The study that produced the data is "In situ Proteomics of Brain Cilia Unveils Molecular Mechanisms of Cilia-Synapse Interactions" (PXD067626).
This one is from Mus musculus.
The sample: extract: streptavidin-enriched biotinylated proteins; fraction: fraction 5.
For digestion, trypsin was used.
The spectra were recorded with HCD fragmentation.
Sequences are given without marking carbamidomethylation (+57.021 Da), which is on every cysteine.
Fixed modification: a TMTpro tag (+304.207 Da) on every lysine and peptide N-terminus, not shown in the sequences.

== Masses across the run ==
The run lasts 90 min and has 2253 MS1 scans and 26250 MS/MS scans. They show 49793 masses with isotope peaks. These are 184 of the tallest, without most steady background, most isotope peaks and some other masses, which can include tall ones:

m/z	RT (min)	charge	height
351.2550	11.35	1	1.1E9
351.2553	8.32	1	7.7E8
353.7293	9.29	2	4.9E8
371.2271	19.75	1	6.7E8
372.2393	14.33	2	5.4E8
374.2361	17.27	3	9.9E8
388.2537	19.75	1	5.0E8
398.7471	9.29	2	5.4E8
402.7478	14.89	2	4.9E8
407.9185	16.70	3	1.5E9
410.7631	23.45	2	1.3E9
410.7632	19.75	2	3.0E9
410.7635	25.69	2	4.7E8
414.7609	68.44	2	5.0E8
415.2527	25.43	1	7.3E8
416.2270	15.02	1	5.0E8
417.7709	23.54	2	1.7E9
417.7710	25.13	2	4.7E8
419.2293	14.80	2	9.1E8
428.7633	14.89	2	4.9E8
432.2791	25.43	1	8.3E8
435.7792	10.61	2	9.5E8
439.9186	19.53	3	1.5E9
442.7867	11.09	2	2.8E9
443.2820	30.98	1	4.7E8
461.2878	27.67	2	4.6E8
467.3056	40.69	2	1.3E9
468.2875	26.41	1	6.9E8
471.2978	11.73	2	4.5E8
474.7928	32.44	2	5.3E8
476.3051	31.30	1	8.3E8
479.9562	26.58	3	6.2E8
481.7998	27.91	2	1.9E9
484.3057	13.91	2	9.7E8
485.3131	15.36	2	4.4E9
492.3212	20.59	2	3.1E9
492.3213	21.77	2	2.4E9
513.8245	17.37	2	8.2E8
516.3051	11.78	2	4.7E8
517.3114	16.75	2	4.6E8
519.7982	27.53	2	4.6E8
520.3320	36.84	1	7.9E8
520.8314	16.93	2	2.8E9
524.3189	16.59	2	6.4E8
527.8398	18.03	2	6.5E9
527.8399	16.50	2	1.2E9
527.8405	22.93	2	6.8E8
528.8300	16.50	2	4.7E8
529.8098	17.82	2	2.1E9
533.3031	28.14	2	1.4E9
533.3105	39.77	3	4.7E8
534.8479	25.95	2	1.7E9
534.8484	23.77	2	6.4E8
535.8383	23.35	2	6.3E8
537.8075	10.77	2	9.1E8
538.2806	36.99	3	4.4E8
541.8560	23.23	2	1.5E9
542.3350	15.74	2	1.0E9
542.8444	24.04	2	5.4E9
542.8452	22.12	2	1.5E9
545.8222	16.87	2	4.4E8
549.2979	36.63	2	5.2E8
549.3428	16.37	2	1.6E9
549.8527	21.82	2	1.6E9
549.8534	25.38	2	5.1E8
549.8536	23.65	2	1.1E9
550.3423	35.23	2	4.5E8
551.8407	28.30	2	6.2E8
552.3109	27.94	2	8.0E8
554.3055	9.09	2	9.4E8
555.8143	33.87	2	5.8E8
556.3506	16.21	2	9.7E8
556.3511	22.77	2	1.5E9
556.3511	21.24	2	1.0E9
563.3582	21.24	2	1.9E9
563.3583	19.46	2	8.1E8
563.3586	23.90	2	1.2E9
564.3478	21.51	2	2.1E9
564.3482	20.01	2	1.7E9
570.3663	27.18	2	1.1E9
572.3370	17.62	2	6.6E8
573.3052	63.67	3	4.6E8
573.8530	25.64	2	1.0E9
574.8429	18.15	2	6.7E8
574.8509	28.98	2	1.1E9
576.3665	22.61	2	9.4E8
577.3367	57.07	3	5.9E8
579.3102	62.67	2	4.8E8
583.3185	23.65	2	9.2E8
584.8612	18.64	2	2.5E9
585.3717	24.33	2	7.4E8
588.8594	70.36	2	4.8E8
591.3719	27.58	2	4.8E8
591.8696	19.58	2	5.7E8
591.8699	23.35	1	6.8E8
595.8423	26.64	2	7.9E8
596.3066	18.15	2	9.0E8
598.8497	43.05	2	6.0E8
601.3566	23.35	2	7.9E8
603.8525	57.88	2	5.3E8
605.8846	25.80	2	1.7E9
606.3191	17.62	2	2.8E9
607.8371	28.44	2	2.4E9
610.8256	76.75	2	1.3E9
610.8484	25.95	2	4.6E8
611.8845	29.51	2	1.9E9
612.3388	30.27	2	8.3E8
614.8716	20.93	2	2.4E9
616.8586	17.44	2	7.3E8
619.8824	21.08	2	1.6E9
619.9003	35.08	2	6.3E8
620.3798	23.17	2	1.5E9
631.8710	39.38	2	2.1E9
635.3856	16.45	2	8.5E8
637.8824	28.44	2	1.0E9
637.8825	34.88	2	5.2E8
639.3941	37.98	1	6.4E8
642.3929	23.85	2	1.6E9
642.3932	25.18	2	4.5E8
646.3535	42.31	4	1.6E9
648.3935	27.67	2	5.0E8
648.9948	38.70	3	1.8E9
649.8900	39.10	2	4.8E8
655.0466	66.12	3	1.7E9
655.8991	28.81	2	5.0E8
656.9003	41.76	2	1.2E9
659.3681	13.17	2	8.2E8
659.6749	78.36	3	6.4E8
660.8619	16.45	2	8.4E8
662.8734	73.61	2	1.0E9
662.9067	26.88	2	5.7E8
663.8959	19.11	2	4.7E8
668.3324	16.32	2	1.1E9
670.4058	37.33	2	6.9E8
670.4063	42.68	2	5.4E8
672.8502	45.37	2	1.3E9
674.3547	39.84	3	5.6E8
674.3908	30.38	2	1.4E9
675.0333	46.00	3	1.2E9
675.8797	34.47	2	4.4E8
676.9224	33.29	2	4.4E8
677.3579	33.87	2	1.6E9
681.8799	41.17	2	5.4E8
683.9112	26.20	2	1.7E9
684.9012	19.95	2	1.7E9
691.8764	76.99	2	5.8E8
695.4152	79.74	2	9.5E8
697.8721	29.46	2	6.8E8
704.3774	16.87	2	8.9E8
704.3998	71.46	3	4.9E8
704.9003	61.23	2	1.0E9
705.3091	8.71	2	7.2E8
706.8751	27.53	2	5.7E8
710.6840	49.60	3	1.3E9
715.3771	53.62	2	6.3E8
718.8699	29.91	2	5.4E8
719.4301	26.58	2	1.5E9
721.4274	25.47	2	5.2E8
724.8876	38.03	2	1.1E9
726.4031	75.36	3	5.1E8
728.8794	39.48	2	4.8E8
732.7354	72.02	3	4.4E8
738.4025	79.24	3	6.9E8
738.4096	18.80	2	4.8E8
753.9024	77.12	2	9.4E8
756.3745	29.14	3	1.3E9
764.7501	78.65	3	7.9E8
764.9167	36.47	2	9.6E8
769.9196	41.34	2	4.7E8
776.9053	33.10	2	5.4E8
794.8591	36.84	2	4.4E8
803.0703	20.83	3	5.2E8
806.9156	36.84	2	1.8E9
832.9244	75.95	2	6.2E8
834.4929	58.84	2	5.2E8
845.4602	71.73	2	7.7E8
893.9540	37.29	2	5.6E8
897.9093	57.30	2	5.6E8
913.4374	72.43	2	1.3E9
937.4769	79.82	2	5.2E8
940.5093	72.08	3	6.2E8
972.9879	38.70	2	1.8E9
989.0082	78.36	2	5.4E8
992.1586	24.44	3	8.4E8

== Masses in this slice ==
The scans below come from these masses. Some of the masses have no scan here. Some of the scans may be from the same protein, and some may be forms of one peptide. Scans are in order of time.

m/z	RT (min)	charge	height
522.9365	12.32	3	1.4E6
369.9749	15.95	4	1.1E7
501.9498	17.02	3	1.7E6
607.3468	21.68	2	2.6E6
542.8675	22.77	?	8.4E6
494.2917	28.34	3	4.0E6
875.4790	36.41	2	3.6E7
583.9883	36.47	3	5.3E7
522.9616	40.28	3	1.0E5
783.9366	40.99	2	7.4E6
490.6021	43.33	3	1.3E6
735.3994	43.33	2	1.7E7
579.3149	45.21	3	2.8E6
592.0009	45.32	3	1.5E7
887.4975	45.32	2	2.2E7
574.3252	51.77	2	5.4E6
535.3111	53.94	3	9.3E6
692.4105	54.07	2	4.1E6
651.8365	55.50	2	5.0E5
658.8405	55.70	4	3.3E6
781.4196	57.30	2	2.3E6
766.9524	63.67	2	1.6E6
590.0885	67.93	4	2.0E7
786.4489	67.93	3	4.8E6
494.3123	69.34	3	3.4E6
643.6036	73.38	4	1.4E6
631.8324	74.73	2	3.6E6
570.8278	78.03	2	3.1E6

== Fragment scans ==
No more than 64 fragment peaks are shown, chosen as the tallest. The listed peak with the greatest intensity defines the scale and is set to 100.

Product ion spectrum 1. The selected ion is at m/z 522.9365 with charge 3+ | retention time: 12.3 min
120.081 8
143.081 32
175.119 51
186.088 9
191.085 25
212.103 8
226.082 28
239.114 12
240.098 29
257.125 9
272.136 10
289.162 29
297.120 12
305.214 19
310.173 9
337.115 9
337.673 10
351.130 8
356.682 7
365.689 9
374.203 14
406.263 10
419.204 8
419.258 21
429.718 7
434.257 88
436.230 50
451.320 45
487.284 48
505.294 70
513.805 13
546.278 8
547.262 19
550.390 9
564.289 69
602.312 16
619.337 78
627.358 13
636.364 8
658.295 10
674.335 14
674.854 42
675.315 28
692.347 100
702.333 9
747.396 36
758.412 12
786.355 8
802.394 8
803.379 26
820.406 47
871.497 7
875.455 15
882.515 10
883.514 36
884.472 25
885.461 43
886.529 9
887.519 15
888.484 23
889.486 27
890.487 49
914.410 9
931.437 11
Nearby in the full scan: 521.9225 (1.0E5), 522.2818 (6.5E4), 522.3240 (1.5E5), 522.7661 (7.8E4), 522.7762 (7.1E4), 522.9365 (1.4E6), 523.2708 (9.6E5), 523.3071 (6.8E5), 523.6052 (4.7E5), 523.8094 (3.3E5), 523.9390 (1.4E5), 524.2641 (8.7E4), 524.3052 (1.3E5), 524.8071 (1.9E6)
Plausible peptides:
* EANQQQQFNR: 99%
Fragment ions: 692.347 [y5] | 434.257 [b1] | 619.337 [b3] | 505.294 [b2] | 564.289 [y4] | 175.119 [y1] | 436.230 [y3] | 487.284 [b2-H2O] | 820.406 [y6] | 747.396 [b4] | 289.162 [y2] | 675.315 [y5-NH3] | 803.379 [y6-NH3] | 305.214 [tag ion] | 547.262 [y4-NH3] | 602.312 [b3-NH3] | 875.455 [b5] | 931.437 [y7-NH3] | 406.263 [a1] | 272.136 [y2-NH3] | 186.088 [internal AN] | 257.125 [internal QQ] | 120.081 [immonium F] | 419.204 [y3-NH3] | 546.278 [y4-H2O]

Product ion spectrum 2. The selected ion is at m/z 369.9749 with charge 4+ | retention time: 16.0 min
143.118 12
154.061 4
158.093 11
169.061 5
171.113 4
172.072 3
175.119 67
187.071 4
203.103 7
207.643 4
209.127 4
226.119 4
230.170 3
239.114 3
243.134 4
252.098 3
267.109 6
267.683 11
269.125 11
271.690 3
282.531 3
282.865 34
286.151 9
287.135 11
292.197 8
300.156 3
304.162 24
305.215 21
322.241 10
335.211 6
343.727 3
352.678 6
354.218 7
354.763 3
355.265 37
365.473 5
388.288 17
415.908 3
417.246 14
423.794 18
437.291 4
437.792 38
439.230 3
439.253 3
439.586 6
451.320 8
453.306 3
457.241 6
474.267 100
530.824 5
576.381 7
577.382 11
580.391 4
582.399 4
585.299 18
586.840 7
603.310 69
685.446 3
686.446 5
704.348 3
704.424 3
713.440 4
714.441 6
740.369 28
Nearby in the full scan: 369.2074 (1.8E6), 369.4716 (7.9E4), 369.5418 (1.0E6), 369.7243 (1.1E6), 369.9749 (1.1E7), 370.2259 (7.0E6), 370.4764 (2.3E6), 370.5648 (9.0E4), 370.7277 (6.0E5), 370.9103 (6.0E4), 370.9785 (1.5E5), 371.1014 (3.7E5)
Plausible peptides:
* KHEGLER: 99%
Fragment ions: 474.267 [y4] | 603.310 [y5] | 175.119 [y1] | 437.792 [b2 2+] | 740.369 [y6] | 304.162 [y2] | 305.215 [tag ion] | 585.299 [y5-H2O] | 417.246 [y3] | 143.118 [internal GL-CO] | 287.135 [y2-NH3] | 158.093 [y1-NH3] | 286.151 [y2-H2O] | 292.197 [b2 3+] | 354.218 [b4 3+] | 335.211 [b3 3+] | 267.109 [internal HE] | 457.241 [y4-NH3] | 365.473 [precursor-H2O 4+] | 530.824 [b4 2+] | 169.061 [internal EG-H2O] | 171.113 [internal GL] | 209.127 [y3 2+] | 187.071 [internal EG] | 243.134 [internal LE] | 239.114 [internal HE-CO] | 300.156 [internal EGL]

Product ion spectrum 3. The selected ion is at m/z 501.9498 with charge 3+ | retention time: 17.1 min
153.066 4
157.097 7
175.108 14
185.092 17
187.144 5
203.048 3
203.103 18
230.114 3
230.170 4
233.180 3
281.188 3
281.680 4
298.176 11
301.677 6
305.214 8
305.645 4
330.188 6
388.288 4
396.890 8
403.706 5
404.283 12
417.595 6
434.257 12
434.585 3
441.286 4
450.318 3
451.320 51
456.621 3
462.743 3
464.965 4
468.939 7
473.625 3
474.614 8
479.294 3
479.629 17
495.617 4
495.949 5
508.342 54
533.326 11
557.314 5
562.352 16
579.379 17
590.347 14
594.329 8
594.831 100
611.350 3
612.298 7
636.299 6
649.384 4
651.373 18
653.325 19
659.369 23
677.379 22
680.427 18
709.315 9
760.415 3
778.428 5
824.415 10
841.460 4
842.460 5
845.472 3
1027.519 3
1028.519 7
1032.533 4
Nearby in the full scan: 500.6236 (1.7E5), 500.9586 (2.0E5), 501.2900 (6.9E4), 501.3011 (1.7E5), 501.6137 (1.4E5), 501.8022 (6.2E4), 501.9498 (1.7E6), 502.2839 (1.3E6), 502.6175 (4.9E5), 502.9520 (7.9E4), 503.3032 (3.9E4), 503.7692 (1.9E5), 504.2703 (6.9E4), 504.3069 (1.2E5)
Plausible peptides:
* VEGSM[Oxidation]TQK: 99%
Fragment ions: 451.320 [y1] | 659.369 [b4-H2O] | 677.379 [b4] | 680.427 [y3] | 579.379 [y2] | 562.352 [a3] | 590.347 [b3] | 404.283 [b1] | 533.326 [b2] | 824.415 [b5] | 305.214 [tag ion] | 495.949 [precursor-H2O 3+] | 649.384 [a4] | 281.680 [y2-NH3 2+] | 760.415 [b5-CH4SO]

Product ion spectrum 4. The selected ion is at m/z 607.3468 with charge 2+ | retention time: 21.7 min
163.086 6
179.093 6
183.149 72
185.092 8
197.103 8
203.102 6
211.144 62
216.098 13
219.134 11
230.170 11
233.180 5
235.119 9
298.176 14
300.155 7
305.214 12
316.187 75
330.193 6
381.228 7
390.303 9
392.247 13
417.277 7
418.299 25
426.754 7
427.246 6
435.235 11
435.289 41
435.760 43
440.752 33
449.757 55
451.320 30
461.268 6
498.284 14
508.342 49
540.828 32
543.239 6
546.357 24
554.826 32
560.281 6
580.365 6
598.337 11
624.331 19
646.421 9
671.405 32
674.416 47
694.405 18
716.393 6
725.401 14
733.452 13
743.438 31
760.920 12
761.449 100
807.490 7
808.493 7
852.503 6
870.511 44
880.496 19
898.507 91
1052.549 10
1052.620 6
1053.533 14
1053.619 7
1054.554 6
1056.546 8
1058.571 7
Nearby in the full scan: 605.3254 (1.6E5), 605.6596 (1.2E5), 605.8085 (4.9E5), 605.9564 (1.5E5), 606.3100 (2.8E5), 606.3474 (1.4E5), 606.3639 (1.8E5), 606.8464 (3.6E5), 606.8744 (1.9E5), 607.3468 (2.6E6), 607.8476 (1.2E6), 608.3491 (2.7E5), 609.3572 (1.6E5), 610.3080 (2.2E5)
Plausible peptides:
* LQQSHPLS: 99%
Fragment ions: 761.449 [b4] | 898.507 [b5] | 316.187 [y3] | 183.149 [internal PL-CO] | 211.144 [internal PL] | 449.757 [b5 2+] | 674.416 [b3] | 870.511 [a5] | 440.752 [b5-H2O 2+] | 554.826 [b7 2+] | 743.438 [b4-H2O] | 418.299 [b1] | 546.357 [b2] | 880.496 [b5-H2O] | 498.284 [b6 2+] | 298.176 [y3-H2O] | 733.452 [a4] | 216.098 [internal QS] | 305.214 [tag ion] | 219.134 [y2] | 598.337 [precursor-H2O 2+] | 435.235 [y4-H2O] | 235.119 [internal HP] | 646.421 [a3] | 390.303 [a1]

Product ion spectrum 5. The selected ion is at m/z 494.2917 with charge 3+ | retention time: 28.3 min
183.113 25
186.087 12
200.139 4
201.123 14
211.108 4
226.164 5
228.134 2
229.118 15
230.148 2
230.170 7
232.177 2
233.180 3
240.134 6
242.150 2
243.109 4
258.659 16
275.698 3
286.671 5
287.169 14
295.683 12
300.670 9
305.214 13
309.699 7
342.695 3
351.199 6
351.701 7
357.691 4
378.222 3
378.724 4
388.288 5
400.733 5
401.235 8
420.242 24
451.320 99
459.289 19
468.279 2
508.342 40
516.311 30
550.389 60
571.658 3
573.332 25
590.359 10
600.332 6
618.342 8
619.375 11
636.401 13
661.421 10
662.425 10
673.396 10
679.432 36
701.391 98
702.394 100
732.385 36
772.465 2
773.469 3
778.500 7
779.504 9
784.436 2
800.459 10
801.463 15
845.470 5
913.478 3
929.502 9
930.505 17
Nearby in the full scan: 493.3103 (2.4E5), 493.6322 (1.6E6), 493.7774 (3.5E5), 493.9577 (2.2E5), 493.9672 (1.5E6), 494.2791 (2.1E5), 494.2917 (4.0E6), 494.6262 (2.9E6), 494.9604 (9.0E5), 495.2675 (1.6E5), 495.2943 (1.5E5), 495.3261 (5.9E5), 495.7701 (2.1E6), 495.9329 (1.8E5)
Plausible peptides:
* DPTNLQGK: 98%
Fragment ions: 451.320 [y1] | 508.342 [y2] | 732.385 [b4] | 420.242 [b1] | 636.401 [y3] | 305.214 [tag ion] | 619.375 [y3-NH3] | 618.342 [b3] | 600.332 [b3-H2O] | 845.470 [b5] | 226.164 [y1 2+]

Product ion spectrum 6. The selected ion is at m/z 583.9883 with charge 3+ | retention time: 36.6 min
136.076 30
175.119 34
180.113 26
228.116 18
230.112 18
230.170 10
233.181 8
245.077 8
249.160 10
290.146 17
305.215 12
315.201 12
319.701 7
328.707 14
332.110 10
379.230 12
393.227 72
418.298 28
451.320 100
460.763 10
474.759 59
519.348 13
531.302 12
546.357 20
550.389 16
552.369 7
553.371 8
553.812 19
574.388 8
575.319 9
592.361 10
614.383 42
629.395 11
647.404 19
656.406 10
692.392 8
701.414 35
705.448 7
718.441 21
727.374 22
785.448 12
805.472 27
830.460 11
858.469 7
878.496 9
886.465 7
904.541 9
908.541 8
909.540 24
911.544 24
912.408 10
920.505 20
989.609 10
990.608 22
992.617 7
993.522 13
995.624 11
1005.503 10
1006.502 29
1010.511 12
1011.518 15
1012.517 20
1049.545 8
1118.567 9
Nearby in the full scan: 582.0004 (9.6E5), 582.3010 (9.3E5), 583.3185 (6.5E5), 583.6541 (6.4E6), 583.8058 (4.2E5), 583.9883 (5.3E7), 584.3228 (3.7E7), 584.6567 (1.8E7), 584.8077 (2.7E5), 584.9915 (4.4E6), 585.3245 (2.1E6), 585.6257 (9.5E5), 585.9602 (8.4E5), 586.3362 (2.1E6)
Plausible peptides:
* LQTASDESYK: 99%
Fragment ions: 451.320 [y1] | 614.383 [y2] | 701.414 [y3] | 136.076 [immonium Y] | 418.298 [b1] | 805.472 [b5] | 718.441 [b4] | 920.505 [b6] | 546.357 [b2] | 647.404 [b3] | 305.215 [tag ion] | 629.395 [b3-H2O] | 830.460 [y4] | 332.110 [internal SDE] | 1118.567 [b8-H2O] | 1049.545 [b7]

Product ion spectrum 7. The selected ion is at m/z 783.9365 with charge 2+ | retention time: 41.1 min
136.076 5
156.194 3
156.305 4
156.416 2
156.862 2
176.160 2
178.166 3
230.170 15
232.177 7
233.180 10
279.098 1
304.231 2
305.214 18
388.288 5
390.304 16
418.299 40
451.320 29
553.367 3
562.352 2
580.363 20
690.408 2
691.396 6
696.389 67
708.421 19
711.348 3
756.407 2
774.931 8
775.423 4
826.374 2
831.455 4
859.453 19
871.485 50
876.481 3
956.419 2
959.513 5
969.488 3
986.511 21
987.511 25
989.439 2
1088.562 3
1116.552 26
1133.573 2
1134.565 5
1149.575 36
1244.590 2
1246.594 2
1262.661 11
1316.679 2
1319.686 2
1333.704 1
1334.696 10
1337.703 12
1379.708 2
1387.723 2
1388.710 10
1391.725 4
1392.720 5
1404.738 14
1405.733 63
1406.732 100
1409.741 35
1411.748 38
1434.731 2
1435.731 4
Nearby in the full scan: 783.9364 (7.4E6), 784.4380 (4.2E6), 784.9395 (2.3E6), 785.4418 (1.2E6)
Plausible peptides:
* LYDYQEK: 99%
Fragment ions: 696.389 [b3] | 871.485 [y4] | 418.299 [b1] | 1149.575 [y6] | 451.320 [y1] | 1116.552 [b6] | 987.511 [b5] | 986.511 [y5] | 580.363 [y2] | 859.453 [b4] | 708.421 [y3] | 305.214 [tag ion] | 390.304 [a1] | 774.931 [precursor-H2O 2+] | 691.396 [y3-NH3] | 136.076 [immonium Y] | 959.513 [a5] | 775.423 [precursor-NH3 2+] | 831.455 [a4] | 1088.562 [a6] | 553.367 [a2] | 690.408 [y3-H2O] | 562.352 [y2-H2O] | 279.098 [internal YD]

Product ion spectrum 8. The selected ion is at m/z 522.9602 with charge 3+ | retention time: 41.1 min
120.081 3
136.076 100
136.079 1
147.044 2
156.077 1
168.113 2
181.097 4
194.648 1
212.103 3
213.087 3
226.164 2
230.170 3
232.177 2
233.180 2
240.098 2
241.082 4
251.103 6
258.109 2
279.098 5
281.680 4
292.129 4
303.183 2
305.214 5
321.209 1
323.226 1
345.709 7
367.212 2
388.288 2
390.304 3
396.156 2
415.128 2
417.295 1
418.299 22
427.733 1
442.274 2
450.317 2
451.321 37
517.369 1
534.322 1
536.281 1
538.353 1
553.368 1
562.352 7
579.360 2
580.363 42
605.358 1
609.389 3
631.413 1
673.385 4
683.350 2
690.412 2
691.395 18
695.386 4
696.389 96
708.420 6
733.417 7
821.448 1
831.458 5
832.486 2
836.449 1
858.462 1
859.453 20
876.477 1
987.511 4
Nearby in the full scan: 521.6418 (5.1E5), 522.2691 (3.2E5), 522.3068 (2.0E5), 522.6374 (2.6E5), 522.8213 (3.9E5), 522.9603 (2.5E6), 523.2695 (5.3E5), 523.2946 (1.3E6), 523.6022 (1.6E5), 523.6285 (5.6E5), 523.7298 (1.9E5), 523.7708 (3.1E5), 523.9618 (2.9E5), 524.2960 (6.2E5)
The same neutral mass as scan 7, in a different charge state and at about the same time. The peaks in common include that scan's b1, b3, b4, b5, y1, y2 and y3.
Plausible peptides:
* LYDYQEK: 95%
Fragment ions: 136.076 [immonium Y] | 696.389 [b3] | 580.363 [y2] | 451.321 [y1] | 418.299 [b1] | 859.453 [b4] | 691.395 [y3-NH3] | 562.352 [y2-H2O] | 345.709 [y3-H2O 2+] | 708.420 [y3] | 251.103 [internal YD-CO] | 305.214 [tag ion] | 831.458 [a4] | 279.098 [internal YD] | 292.129 [internal YQ] | 281.680 [y2-H2O 2+] | 987.511 [b5] | 390.304 [a1] | 240.098 [internal QE-H2O] | 226.164 [y1 2+] | 258.109 [internal QE] | 690.412 [y3-H2O] | 427.733 [y4-NH3 2+] | 553.368 [a2]

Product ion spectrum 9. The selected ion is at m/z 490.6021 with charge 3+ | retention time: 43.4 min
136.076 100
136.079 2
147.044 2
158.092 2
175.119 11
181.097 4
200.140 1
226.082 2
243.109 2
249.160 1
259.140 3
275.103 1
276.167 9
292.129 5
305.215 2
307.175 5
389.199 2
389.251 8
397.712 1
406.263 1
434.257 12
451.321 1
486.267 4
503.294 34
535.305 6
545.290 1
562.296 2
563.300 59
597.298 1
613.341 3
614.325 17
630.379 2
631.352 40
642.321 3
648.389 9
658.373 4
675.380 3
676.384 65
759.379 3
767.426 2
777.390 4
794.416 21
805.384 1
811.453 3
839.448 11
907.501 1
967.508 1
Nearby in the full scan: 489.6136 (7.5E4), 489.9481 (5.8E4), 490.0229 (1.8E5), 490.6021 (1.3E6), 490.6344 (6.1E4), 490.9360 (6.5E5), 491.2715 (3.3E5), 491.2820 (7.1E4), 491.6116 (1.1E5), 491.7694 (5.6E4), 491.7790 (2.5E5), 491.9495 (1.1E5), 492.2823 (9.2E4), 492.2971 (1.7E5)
Plausible peptides:
* EELYQNLTR: 99%
Fragment ions: 136.076 [immonium Y] | 676.384 [b3] | 563.300 [b2] | 631.352 [y5] | 503.294 [y4] | 794.416 [y6] | 614.325 [y5-NH3] | 434.257 [b1] | 839.448 [b4] | 175.119 [y1] | 648.389 [a3] | 276.167 [y2] | 389.251 [y3] | 535.305 [a2] | 307.175 [y5-H2O 2+] | 292.129 [internal YQ] | 777.390 [y6-NH3] | 658.373 [b3-H2O] | 486.267 [y4-NH3] | 613.341 [y5-H2O] | 259.140 [y2-NH3] | 811.453 [a4] | 305.215 [tag ion] | 243.109 [internal QN] | 158.092 [y1-NH3] | 389.199 [y6-NH3 2+] | 967.508 [b5] | 907.501 [y7] | 406.263 [a1] | 545.290 [b2-H2O] | 397.712 [y6 2+]

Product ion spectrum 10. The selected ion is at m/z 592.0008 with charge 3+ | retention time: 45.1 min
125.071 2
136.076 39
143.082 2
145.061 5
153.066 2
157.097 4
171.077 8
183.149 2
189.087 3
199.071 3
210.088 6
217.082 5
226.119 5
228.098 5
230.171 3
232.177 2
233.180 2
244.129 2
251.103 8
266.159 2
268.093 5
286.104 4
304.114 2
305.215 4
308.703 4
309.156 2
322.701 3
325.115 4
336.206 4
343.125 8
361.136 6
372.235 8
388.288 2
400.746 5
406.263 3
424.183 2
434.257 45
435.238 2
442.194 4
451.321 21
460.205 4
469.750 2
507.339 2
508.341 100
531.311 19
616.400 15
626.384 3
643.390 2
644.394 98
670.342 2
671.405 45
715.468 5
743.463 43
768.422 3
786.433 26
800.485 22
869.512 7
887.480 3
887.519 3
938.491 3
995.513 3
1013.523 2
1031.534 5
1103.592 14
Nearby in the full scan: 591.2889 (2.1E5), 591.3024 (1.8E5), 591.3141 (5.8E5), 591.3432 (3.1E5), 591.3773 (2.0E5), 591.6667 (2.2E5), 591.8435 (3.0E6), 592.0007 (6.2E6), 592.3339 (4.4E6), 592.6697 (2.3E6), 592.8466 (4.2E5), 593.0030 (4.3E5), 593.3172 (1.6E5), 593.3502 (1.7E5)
Plausible peptides:
* EPIVGSTDYGK: 99%
Fragment ions: 508.341 [y2] | 644.394 [b3] | 434.257 [b1] | 671.405 [y3] | 743.463 [b4] | 136.076 [immonium Y] | 786.433 [y4] | 800.485 [b5] | 451.321 [y1] | 531.311 [b2] | 616.400 [a3] | 1103.592 [b8] | 171.077 [internal ST-H2O] | 869.512 [b6-H2O] | 361.136 [internal GSTD] | 226.119 [internal VGS-H2O] | 217.082 [internal TD] | 1031.534 [y7] | 145.061 [internal GS] | 715.468 [a4] | 305.215 [tag ion] | 286.104 [internal STD-H2O] | 157.097 [internal VG] | 336.206 [y3 2+] | 887.480 [y5] | 626.384 [b3-H2O] | 887.519 [b6] | 406.263 [a1] | 199.071 [internal TD-H2O] | 768.422 [y4-H2O] | 189.087 [internal ST] | 244.129 [internal VGS] | 304.114 [internal STD] | 1013.523 [y7-H2O] | 435.238 [y5-H2O 2+]

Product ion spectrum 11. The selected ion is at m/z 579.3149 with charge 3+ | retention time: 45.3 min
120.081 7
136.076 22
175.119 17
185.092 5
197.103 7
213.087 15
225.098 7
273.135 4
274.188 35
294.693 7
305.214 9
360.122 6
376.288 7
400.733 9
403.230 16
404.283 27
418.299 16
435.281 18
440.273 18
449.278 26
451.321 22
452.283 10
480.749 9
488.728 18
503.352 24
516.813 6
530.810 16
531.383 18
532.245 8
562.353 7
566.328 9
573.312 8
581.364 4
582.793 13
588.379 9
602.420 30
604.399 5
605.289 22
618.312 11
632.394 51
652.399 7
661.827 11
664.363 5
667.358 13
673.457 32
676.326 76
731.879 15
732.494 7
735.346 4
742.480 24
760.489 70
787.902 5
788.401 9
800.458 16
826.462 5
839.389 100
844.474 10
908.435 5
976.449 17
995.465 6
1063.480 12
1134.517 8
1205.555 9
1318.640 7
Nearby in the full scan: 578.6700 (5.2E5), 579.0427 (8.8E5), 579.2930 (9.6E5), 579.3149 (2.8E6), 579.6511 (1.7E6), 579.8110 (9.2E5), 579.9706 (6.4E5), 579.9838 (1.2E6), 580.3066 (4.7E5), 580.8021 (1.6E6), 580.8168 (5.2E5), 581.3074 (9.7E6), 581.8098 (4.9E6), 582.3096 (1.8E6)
Plausible peptides:
* LLAASHYASDEVR: 99%
Fragment ions: 839.389 [y7] | 676.326 [y6] | 760.489 [b5] | 274.188 [y2] | 673.457 [b4] | 602.420 [b3] | 449.278 [b6 2+] | 742.480 [b5-H2O] | 605.289 [y5] | 136.076 [immonium Y] | 488.728 [y8 2+] | 531.383 [b2] | 440.273 [b6-H2O 2+] | 175.119 [y1] | 976.449 [y8] | 530.810 [b7 2+] | 403.230 [y3] | 418.299 [b1] | 731.879 [b11 2+] | 667.358 [b10 2+] | 1063.480 [y9] | 1205.555 [y11] | 566.328 [b8 2+] | 305.214 [tag ion] | 573.312 [precursor-H2O 3+] | 532.245 [y9 2+] | 1134.517 [y10] | 197.103 [internal SH-CO] | 225.098 [internal SH] | 1318.640 [y12] | 732.494 [a5]

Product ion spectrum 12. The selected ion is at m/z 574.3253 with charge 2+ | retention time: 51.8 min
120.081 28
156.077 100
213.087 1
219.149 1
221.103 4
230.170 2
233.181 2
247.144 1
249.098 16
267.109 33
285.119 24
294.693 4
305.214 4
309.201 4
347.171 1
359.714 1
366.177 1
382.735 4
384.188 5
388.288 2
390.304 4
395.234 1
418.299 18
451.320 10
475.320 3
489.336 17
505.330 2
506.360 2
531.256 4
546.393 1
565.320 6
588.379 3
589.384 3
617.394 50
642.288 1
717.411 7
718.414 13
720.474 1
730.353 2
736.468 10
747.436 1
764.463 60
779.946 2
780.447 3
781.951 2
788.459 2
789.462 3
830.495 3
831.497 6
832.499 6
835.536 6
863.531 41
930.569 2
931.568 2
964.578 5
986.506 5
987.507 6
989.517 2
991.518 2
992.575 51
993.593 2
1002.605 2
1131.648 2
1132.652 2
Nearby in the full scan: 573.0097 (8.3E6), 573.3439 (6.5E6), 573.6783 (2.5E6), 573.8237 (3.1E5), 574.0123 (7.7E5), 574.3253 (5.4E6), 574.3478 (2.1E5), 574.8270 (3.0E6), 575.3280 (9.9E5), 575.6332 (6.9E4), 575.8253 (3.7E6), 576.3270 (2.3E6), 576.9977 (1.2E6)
Plausible peptides:
* LAQFVEH: 99%
Fragment ions: 156.077 [y1] | 764.463 [b4] | 992.575 [b6] | 617.394 [b3] | 863.531 [b5] | 267.109 [y2-H2O] | 120.081 [immonium F] | 285.119 [y2] | 418.299 [b1] | 489.336 [b2] | 736.468 [a4] | 565.320 [precursor-H2O 2+] | 835.536 [a5] | 964.578 [a6] | 384.188 [y3] | 305.214 [tag ion] | 390.304 [a1] | 531.256 [y4] | 730.353 [y6] | 347.171 [internal AQF] | 247.144 [internal FV] | 642.288 [y5-NH3] | 219.149 [internal FV-CO] | 747.436 [b4-NH3] | 366.177 [y3-H2O]

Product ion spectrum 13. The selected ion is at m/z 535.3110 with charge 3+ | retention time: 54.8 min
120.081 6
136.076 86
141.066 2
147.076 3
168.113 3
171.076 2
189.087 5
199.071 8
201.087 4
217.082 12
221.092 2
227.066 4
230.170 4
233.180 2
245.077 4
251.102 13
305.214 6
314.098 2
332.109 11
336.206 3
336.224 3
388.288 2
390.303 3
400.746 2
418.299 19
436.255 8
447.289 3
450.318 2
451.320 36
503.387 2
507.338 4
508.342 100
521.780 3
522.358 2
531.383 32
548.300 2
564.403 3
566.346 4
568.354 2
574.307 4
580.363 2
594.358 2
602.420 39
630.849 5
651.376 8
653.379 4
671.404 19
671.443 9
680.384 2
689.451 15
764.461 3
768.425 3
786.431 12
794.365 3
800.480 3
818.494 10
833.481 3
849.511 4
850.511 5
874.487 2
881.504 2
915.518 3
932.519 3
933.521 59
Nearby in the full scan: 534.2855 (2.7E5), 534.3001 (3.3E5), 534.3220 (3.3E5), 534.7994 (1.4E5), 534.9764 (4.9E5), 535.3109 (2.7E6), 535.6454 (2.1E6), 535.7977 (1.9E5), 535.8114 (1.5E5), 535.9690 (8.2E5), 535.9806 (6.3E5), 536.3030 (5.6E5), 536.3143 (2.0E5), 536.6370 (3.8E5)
Plausible peptides:
* LLASEDYGK: 99%
Fragment ions: 508.342 [y2] | 136.076 [immonium Y] | 933.521 [b6] | 602.420 [b3] | 451.320 [y1] | 531.383 [b2] | 418.299 [b1] | 671.404 [y3] | 689.451 [b4] | 217.082 [internal SE] | 786.431 [y4] | 332.109 [internal SED] | 818.494 [b5] | 671.443 [b4-H2O] | 199.071 [internal SE-H2O] | 305.214 [tag ion] | 189.087 [internal SE-CO] | 245.077 [internal ED] | 227.066 [internal ED-H2O] | 390.303 [a1] | 915.518 [b6-H2O] | 336.206 [y3 2+] | 800.480 [b5-H2O] | 768.425 [y4-H2O] | 314.098 [internal SED-H2O] | 503.387 [a2] | 221.092 [internal YG]

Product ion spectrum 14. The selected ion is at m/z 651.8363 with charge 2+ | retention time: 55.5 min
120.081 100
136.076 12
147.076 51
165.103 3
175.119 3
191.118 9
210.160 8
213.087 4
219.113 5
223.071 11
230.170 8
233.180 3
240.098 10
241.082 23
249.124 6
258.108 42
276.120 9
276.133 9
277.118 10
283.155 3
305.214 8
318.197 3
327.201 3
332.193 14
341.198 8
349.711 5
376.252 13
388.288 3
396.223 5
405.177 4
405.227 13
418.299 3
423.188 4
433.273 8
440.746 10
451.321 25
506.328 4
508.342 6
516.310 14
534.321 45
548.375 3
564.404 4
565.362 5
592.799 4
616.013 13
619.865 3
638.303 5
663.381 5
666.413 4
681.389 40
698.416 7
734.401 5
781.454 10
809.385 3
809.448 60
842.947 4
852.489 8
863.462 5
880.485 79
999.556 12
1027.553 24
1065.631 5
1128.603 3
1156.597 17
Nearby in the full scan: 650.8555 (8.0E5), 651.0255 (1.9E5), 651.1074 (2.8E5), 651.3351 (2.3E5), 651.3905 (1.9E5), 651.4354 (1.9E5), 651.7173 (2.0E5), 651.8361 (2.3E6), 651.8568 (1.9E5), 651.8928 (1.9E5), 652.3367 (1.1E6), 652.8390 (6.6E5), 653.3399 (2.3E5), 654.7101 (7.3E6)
Plausible peptides:
* AGTFQAFEQ: 99%
Fragment ions: 120.081 [immonium F] | 880.485 [b6] | 809.448 [b5] | 147.076 [y1] | 534.321 [b3] | 258.108 [y2-H2O] | 681.389 [b4] | 1027.553 [b7] | 1156.597 [b8] | 516.310 [b3-H2O] | 376.252 [b1] | 999.556 [a7] | 277.118 [internal FE] | 781.454 [a5] | 276.133 [internal FQ] | 191.118 [internal AF-CO] | 276.120 [y2] | 305.214 [tag ion] | 852.489 [a6] | 433.273 [b2] | 249.124 [internal TF] | 219.113 [internal AF] | 863.462 [b6-NH3] | 663.381 [b4-H2O] | 405.177 [y3-H2O] | 423.188 [y3] | 506.328 [a3] | 1128.603 [a8]

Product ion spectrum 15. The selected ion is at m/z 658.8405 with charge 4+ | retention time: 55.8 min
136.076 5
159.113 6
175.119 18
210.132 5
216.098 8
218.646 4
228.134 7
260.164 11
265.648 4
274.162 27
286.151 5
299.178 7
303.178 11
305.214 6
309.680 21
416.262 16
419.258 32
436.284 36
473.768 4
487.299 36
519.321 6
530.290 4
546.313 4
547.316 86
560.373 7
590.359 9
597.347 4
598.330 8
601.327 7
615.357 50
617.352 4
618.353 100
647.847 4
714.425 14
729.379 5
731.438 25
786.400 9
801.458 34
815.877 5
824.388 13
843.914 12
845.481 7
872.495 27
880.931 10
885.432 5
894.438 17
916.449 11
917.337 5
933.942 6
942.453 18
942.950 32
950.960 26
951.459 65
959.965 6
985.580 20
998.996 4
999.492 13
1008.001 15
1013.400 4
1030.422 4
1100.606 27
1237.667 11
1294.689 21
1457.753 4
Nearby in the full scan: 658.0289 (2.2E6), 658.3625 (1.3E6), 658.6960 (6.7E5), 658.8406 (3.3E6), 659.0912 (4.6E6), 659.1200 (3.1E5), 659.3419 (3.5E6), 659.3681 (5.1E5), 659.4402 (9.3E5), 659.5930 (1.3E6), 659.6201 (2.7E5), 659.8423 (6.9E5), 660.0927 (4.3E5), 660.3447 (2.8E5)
Plausible peptides:
* NQALNTDNYGHDLASVQALQR: 99%
Fragment ions: 618.353 [b3] | 547.316 [b2] | 951.459 [y17 2+] | 615.357 [y5] | 487.299 [y4] | 801.458 [y7] | 419.258 [b1] | 942.950 [y17-NH3 2+] | 872.495 [y8] | 1100.606 [y10] | 950.960 [b15-H2O 2+] | 731.438 [b4] | 1294.689 [y12] | 985.580 [y9] | 175.119 [y1] | 942.453 [y17-H2O 2+] | 894.438 [y16 2+] | 416.262 [y3] | 1008.001 [y18 2+] | 714.425 [y6] | 824.388 [b12 2+] | 999.492 [y18-NH3 2+] | 843.914 [y15 2+] | 916.449 [b14 2+] | 1237.667 [y11] | 303.178 [y2] | 880.931 [b13 2+] | 786.400 [y14 2+] | 590.359 [a3] | 598.330 [y5-NH3] | 216.098 [internal NT] | 228.134 [internal LN] | 601.327 [b3-NH3] | 845.481 [b5] | 959.965 [b15 2+] | 305.214 [tag ion] | 519.321 [a2] | 286.151 [y2-NH3] | 885.432 [y16-H2O 2+] | 729.379 [y13 2+] | 815.877 [b12-NH3 2+] | 136.076 [immonium Y] | 647.847 [y12 2+] | 998.996 [y18-H2O 2+] | 1457.753 [y13] | 530.290 [b2-NH3]

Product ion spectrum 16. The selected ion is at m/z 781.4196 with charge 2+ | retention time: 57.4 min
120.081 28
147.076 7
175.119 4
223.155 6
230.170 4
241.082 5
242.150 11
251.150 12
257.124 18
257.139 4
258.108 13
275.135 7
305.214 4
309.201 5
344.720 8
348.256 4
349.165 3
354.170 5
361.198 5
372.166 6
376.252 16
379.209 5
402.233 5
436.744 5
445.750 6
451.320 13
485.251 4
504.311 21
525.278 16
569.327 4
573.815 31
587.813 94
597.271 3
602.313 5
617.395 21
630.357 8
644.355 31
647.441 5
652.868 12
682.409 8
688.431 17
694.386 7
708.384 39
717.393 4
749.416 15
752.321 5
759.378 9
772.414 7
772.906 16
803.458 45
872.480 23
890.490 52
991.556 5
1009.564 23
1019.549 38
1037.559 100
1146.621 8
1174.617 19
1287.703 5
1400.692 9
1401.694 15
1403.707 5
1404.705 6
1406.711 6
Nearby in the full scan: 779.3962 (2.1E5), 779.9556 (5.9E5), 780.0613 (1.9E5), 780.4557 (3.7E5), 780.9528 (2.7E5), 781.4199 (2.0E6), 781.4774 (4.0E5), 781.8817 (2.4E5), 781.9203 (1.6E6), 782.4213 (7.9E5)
Plausible peptides:
* AQLADSFHLQQ: 99%
Fragment ions: 1037.559 [b7] | 587.813 [b8 2+] | 890.490 [b6] | 803.458 [b5] | 708.384 [b10 2+] | 1019.549 [b7-H2O] | 644.355 [b9 2+] | 120.081 [immonium F] | 872.480 [b6-H2O] | 1009.564 [a7] | 504.311 [b2] | 617.395 [b3] | 1174.617 [b8] | 257.124 [y2-H2O] | 688.431 [b4] | 772.906 [precursor-NH3 2+] | 376.252 [b1] | 525.278 [y4] | 258.108 [y2-NH3] | 251.150 [internal HL] | 242.150 [internal QL] | 759.378 [y6] | 1146.621 [a8] | 772.414 [precursor-H2O 2+] | 275.135 [y2] | 147.076 [y1] | 223.155 [internal HL-CO] | 372.166 [internal SFH] | 379.209 [internal HLQ] | 1287.703 [b9] | 305.214 [tag ion] | 348.256 [a1] | 485.251 [internal SFHL]

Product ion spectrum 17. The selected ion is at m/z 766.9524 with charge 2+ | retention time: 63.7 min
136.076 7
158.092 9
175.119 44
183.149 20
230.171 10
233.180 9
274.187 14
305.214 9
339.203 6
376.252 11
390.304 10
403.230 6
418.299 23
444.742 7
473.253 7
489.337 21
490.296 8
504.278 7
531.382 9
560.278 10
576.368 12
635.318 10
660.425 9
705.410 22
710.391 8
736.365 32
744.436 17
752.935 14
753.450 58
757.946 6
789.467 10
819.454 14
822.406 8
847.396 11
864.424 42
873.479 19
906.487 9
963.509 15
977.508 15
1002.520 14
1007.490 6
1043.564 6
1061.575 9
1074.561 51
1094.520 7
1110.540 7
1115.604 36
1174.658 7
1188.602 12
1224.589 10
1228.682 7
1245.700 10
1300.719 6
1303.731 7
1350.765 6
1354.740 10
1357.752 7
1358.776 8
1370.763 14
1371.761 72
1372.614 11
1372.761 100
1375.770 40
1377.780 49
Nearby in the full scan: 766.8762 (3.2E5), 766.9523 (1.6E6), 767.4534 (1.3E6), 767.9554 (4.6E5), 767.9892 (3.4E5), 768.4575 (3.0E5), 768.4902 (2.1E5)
Plausible peptides:
* LLEEQGSIALR: 99%
Fragment ions: 175.119 [y1] | 1115.604 [y10] | 418.299 [b1] | 873.479 [y8] | 744.436 [y7] | 1002.520 [y9] | 789.467 [b4] | 1245.700 [b9] | 390.304 [a1] | 660.425 [b3] | 1061.575 [b7] | 158.092 [y1-NH3] | 305.214 [tag ion] | 531.382 [b2] | 1358.776 [b10] | 1228.682 [b9-NH3] | 1174.658 [b8] | 757.946 [precursor-H2O 2+] | 1043.564 [b7-H2O]

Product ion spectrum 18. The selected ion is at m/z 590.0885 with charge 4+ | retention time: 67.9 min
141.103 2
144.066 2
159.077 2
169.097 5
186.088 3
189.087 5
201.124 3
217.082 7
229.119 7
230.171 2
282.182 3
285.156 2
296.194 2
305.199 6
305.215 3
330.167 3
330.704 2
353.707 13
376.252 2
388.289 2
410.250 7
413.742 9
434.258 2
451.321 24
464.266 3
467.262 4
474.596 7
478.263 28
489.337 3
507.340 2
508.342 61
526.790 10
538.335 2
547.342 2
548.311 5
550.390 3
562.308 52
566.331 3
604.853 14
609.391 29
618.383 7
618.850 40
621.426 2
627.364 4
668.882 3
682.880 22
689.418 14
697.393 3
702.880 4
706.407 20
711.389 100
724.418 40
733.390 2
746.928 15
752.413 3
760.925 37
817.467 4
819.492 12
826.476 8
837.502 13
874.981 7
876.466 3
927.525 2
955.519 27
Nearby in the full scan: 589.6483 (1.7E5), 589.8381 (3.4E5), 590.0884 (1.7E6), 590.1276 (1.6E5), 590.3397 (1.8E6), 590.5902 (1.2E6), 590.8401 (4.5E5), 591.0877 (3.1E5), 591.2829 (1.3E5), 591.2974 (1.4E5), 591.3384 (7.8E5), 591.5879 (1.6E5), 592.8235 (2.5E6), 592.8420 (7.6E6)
Plausible peptides:
* ELAAHEPAIQGVLDTGK: 99%
Fragment ions: 711.389 [b11 2+] | 508.342 [y2] | 562.308 [b8 2+] | 618.850 [b9 2+] | 724.418 [y4] | 760.925 [b12 2+] | 609.391 [y3] | 478.263 [b6 2+] | 955.519 [b6] | 451.321 [y1] | 682.880 [b10 2+] | 706.407 [y4-H2O] | 689.418 [b4] | 837.502 [y5] | 353.707 [y4-H2O 2+] | 819.492 [y5-H2O] | 526.790 [b7 2+] | 413.742 [b5 2+] | 826.476 [b5] | 618.383 [b3] | 410.250 [y5-H2O 2+] | 874.981 [b14 2+] | 217.082 [internal DT] | 229.119 [internal LD] | 305.199 [y3 2+] | 189.087 [internal DT-CO] | 169.097 [internal PA] | 817.467 [b13 2+] | 467.262 [internal PAIQG] | 702.880 [b11-NH3 2+] | 186.088 [internal QG] | 330.167 [internal LDT] | 305.215 [tag ion] | 201.124 [internal LD-CO] | 566.331 [internal PAIQGV] | 752.413 [b12-NH3 2+] | 282.182 [internal PAI] | 434.258 [b1] | 547.342 [b2] | 927.525 [a6] | 296.194 [y3-H2O 2+] | 285.156 [internal QGV] | 159.077 [internal TG] | 141.103 [internal PA-CO]

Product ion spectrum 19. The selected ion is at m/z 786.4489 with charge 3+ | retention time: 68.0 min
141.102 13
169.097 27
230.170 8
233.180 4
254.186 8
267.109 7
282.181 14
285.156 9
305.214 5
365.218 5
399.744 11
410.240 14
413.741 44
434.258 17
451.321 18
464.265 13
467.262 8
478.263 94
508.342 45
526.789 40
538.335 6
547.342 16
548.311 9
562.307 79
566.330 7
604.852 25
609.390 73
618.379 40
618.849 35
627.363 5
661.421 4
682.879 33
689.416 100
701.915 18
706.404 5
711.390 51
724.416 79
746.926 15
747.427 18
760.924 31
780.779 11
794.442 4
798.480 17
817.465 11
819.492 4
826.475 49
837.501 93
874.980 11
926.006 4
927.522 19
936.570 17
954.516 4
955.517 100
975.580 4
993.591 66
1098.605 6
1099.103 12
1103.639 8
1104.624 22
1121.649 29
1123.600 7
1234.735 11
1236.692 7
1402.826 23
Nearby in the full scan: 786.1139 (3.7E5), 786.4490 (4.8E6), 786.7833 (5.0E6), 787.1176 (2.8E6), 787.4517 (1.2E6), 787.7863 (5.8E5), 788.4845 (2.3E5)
The same neutral mass as scan 18, at another charge and at about the same time. Shared peaks include scan 18's b12 2+, b13 2+, b14 2+, y1, y2, y3, y4 and y5.
Plausible peptides:
* ELAAHEPAIQGVLDTGK: 99%
Fragment ions: 689.416 [b4] | 955.517 [b6] | 478.263 [b6 2+] | 837.501 [y5] | 724.416 [y4] | 562.307 [b8 2+] | 609.390 [y3] | 993.591 [y7] | 711.390 [b11 2+] | 826.475 [b5] | 508.342 [y2] | 413.741 [b5 2+] | 618.379 [b3] | 526.789 [b7 2+] | 618.849 [b9 2+] | 682.879 [b10 2+] | 760.924 [b12 2+] | 1121.649 [y8] | 169.097 [internal PA] | 1402.826 [y11] | 1104.624 [y8-NH3] | 927.522 [a6] | 701.915 [y11 2+] | 451.321 [y1] | 434.258 [b1] | 798.480 [a5] | 936.570 [y6] | 547.342 [b2] | 410.240 [internal PAIQ] | 282.181 [internal PAI] | 141.102 [internal PA-CO] | 1234.735 [y9] | 780.779 [precursor-NH3 3+] | 874.980 [b14 2+] | 817.465 [b13 2+] | 285.156 [internal QGV] | 467.262 [internal PAIQG] | 1103.639 [y8-H2O] | 566.330 [internal PAIQGV] | 1123.600 [b8] | 267.109 [internal HE] | 1236.692 [b9] | 305.214 [tag ion] | 706.404 [y4-H2O] | 819.492 [y5-H2O] | 661.421 [a4] | 975.580 [y7-H2O]

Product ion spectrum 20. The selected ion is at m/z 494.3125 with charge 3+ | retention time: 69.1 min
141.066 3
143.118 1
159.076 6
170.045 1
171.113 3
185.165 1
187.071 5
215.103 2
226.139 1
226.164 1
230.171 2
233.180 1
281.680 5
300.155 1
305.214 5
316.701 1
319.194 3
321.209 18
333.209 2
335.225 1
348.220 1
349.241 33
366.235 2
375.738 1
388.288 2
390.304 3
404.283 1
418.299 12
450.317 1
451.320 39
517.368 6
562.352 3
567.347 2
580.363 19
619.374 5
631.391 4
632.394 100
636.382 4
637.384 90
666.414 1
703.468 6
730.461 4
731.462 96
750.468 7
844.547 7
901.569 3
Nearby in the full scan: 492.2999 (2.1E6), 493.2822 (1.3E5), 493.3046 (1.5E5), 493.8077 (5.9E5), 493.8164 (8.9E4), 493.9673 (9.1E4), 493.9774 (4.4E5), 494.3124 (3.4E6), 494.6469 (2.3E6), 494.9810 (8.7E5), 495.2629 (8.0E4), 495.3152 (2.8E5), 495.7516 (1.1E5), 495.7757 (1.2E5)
Plausible peptides:
* IVDVIGEK: 99%
Fragment ions: 632.394 [b3] | 731.462 [b4] | 637.384 [y3] | 451.320 [y1] | 580.363 [y2] | 418.299 [b1] | 750.468 [y4] | 844.547 [b5] | 703.468 [a4] | 159.076 [internal GE-CO] | 517.368 [b2] | 281.680 [y2-H2O 2+] | 187.071 [internal GE] | 619.374 [y3-H2O] | 305.214 [tag ion] | 901.569 [b6] | 319.194 [y3 2+] | 390.304 [a1] | 171.113 [internal IG] | 562.352 [y2-H2O] | 215.103 [internal VD] | 375.738 [y4 2+] | 226.164 [y1 2+] | 300.155 [internal IGE] | 143.118 [internal IG-CO]

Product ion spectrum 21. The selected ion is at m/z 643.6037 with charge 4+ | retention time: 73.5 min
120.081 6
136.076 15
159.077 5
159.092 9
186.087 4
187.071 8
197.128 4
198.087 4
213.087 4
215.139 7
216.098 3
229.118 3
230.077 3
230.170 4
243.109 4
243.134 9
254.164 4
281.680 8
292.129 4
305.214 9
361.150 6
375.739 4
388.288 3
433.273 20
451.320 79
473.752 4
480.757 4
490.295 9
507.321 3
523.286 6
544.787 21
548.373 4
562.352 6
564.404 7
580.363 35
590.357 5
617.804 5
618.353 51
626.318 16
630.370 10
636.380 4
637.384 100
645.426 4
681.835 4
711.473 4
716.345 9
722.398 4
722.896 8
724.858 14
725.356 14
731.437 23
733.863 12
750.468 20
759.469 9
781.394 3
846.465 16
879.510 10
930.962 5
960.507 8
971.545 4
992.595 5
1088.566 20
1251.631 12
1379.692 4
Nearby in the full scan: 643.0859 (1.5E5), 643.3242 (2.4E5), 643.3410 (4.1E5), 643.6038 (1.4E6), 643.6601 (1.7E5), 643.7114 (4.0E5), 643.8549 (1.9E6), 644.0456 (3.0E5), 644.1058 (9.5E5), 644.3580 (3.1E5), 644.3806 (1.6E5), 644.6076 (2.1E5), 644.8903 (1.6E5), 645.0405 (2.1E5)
Plausible peptides:
* QGQIDNQYQSLLELGEK: 99%
Fragment ions: 637.384 [y3] | 451.320 [y1] | 618.353 [b3] | 580.363 [y2] | 731.437 [b4] | 750.468 [y4] | 433.273 [b1] | 1088.566 [b7] | 846.465 [b5] | 136.076 [immonium Y] | 1251.631 [b8] | 879.510 [y5] | 305.214 [tag ion] | 243.134 [internal LE] | 490.295 [b2] | 960.507 [b6] | 281.680 [y2-H2O 2+] | 187.071 [internal GE] | 215.139 [internal LE-CO] | 562.352 [y2-H2O] | 159.077 [internal GE-CO] | 590.357 [a3] | 992.595 [y6] | 292.129 [internal QY] | 243.109 [internal NQ] | 186.087 [internal GQ] | 198.087 [internal QS-H2O] | 375.739 [y4 2+] | 1379.692 [b9] | 216.098 [internal QS] | 230.077 [internal DN] | 229.118 [internal ID]

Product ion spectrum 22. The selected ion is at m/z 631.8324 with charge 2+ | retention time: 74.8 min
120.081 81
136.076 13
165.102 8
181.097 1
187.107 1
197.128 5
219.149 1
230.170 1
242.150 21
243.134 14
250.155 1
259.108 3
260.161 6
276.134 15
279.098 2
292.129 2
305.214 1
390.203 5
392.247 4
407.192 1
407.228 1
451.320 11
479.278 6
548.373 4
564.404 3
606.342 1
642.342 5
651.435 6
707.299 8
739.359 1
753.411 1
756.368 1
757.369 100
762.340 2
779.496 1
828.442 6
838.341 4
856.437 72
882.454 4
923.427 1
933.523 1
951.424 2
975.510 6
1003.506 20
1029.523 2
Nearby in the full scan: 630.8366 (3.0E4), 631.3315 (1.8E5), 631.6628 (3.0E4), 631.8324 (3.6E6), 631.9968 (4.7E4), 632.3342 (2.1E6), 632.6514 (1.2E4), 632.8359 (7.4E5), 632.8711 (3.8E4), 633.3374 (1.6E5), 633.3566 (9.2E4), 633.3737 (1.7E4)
Plausible peptides: no confident match

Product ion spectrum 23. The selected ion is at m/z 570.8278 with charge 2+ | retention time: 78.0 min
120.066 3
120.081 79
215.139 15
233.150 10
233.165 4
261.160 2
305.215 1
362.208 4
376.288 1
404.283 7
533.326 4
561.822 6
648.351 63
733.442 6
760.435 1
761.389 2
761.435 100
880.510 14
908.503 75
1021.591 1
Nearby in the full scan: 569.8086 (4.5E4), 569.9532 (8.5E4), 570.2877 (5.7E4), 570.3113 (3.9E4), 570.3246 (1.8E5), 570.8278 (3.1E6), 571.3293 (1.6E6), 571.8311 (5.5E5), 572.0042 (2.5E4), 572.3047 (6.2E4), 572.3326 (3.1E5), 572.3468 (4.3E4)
Plausible peptides:
* VEDLFLT: 99%
Fragment ions: 761.435 [b4] | 120.081 [immonium F] | 908.503 [b5] | 648.351 [b3] | 215.139 [y2-H2O] | 880.510 [a5] | 233.150 [y2] | 404.283 [b1] | 733.442 [a4] | 561.822 [precursor-H2O 2+] | 362.208 [y3-H2O] | 233.165 [internal LF-CO] | 533.326 [b2] | 120.066 [y1] | 261.160 [internal LF] | 376.288 [a1] | 1021.591 [b6] | 305.215 [tag ion]

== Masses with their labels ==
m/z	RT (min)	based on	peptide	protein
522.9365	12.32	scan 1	EANQQQQFNR	Sptan1
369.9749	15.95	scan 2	KHEGLER	Sptan1
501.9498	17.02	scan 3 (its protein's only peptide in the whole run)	VEGSM[Oxidation]TQK	Exoc2 (rests on one peptide)
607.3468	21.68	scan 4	LQQSHPLS	Sptan1
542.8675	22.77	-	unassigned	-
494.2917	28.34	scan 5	DPTNLQGK	Sptan1
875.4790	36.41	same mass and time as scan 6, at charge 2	LQTASDESYK	Sptan1
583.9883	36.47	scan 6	LQTASDESYK	Sptan1
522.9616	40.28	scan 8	LYDYQEK	Sptan1
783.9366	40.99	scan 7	LYDYQEK	Sptan1
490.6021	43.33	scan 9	EELYQNLTR	Sptan1
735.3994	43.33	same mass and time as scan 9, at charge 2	EELYQNLTR	Sptan1
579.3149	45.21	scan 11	LLAASHYASDEVR	Sptan1
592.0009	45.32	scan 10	EPIVGSTDYGK	Sptan1
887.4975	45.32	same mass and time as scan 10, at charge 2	EPIVGSTDYGK	Sptan1
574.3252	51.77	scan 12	LAQFVEH	Sptan1
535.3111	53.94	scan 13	LLASEDYGK	Sptan1
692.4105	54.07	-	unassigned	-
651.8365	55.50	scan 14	AGTFQAFEQ	Sptan1
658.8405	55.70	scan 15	NQALNTDNYGHDLASVQALQR	Sptan1
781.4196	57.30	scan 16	AQLADSFHLQQ	Sptan1
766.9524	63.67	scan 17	LLEEQGSIALR	Sptan1
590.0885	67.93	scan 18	ELAAHEPAIQGVLDTGK	Sptan1
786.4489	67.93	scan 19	ELAAHEPAIQGVLDTGK	Sptan1
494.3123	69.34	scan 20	IVDVIGEK	Prkar2a
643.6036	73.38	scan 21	QGQIDNQYQSLLELGEK	a variant or close relative of Sptan1
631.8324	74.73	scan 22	unassigned	-
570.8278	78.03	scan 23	VEDLFLT	Sptan1

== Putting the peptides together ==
- Scans 1, 2, 4, 5, 6, 7, 8, 9, 10, 11, 12, 13, 14, 15, 16, 17, 18, 19, 21 and 23: 18 peptides of Spectrin alpha chain, non-erythrocytic 1 (Sptan1, P16546) or of its close relatives.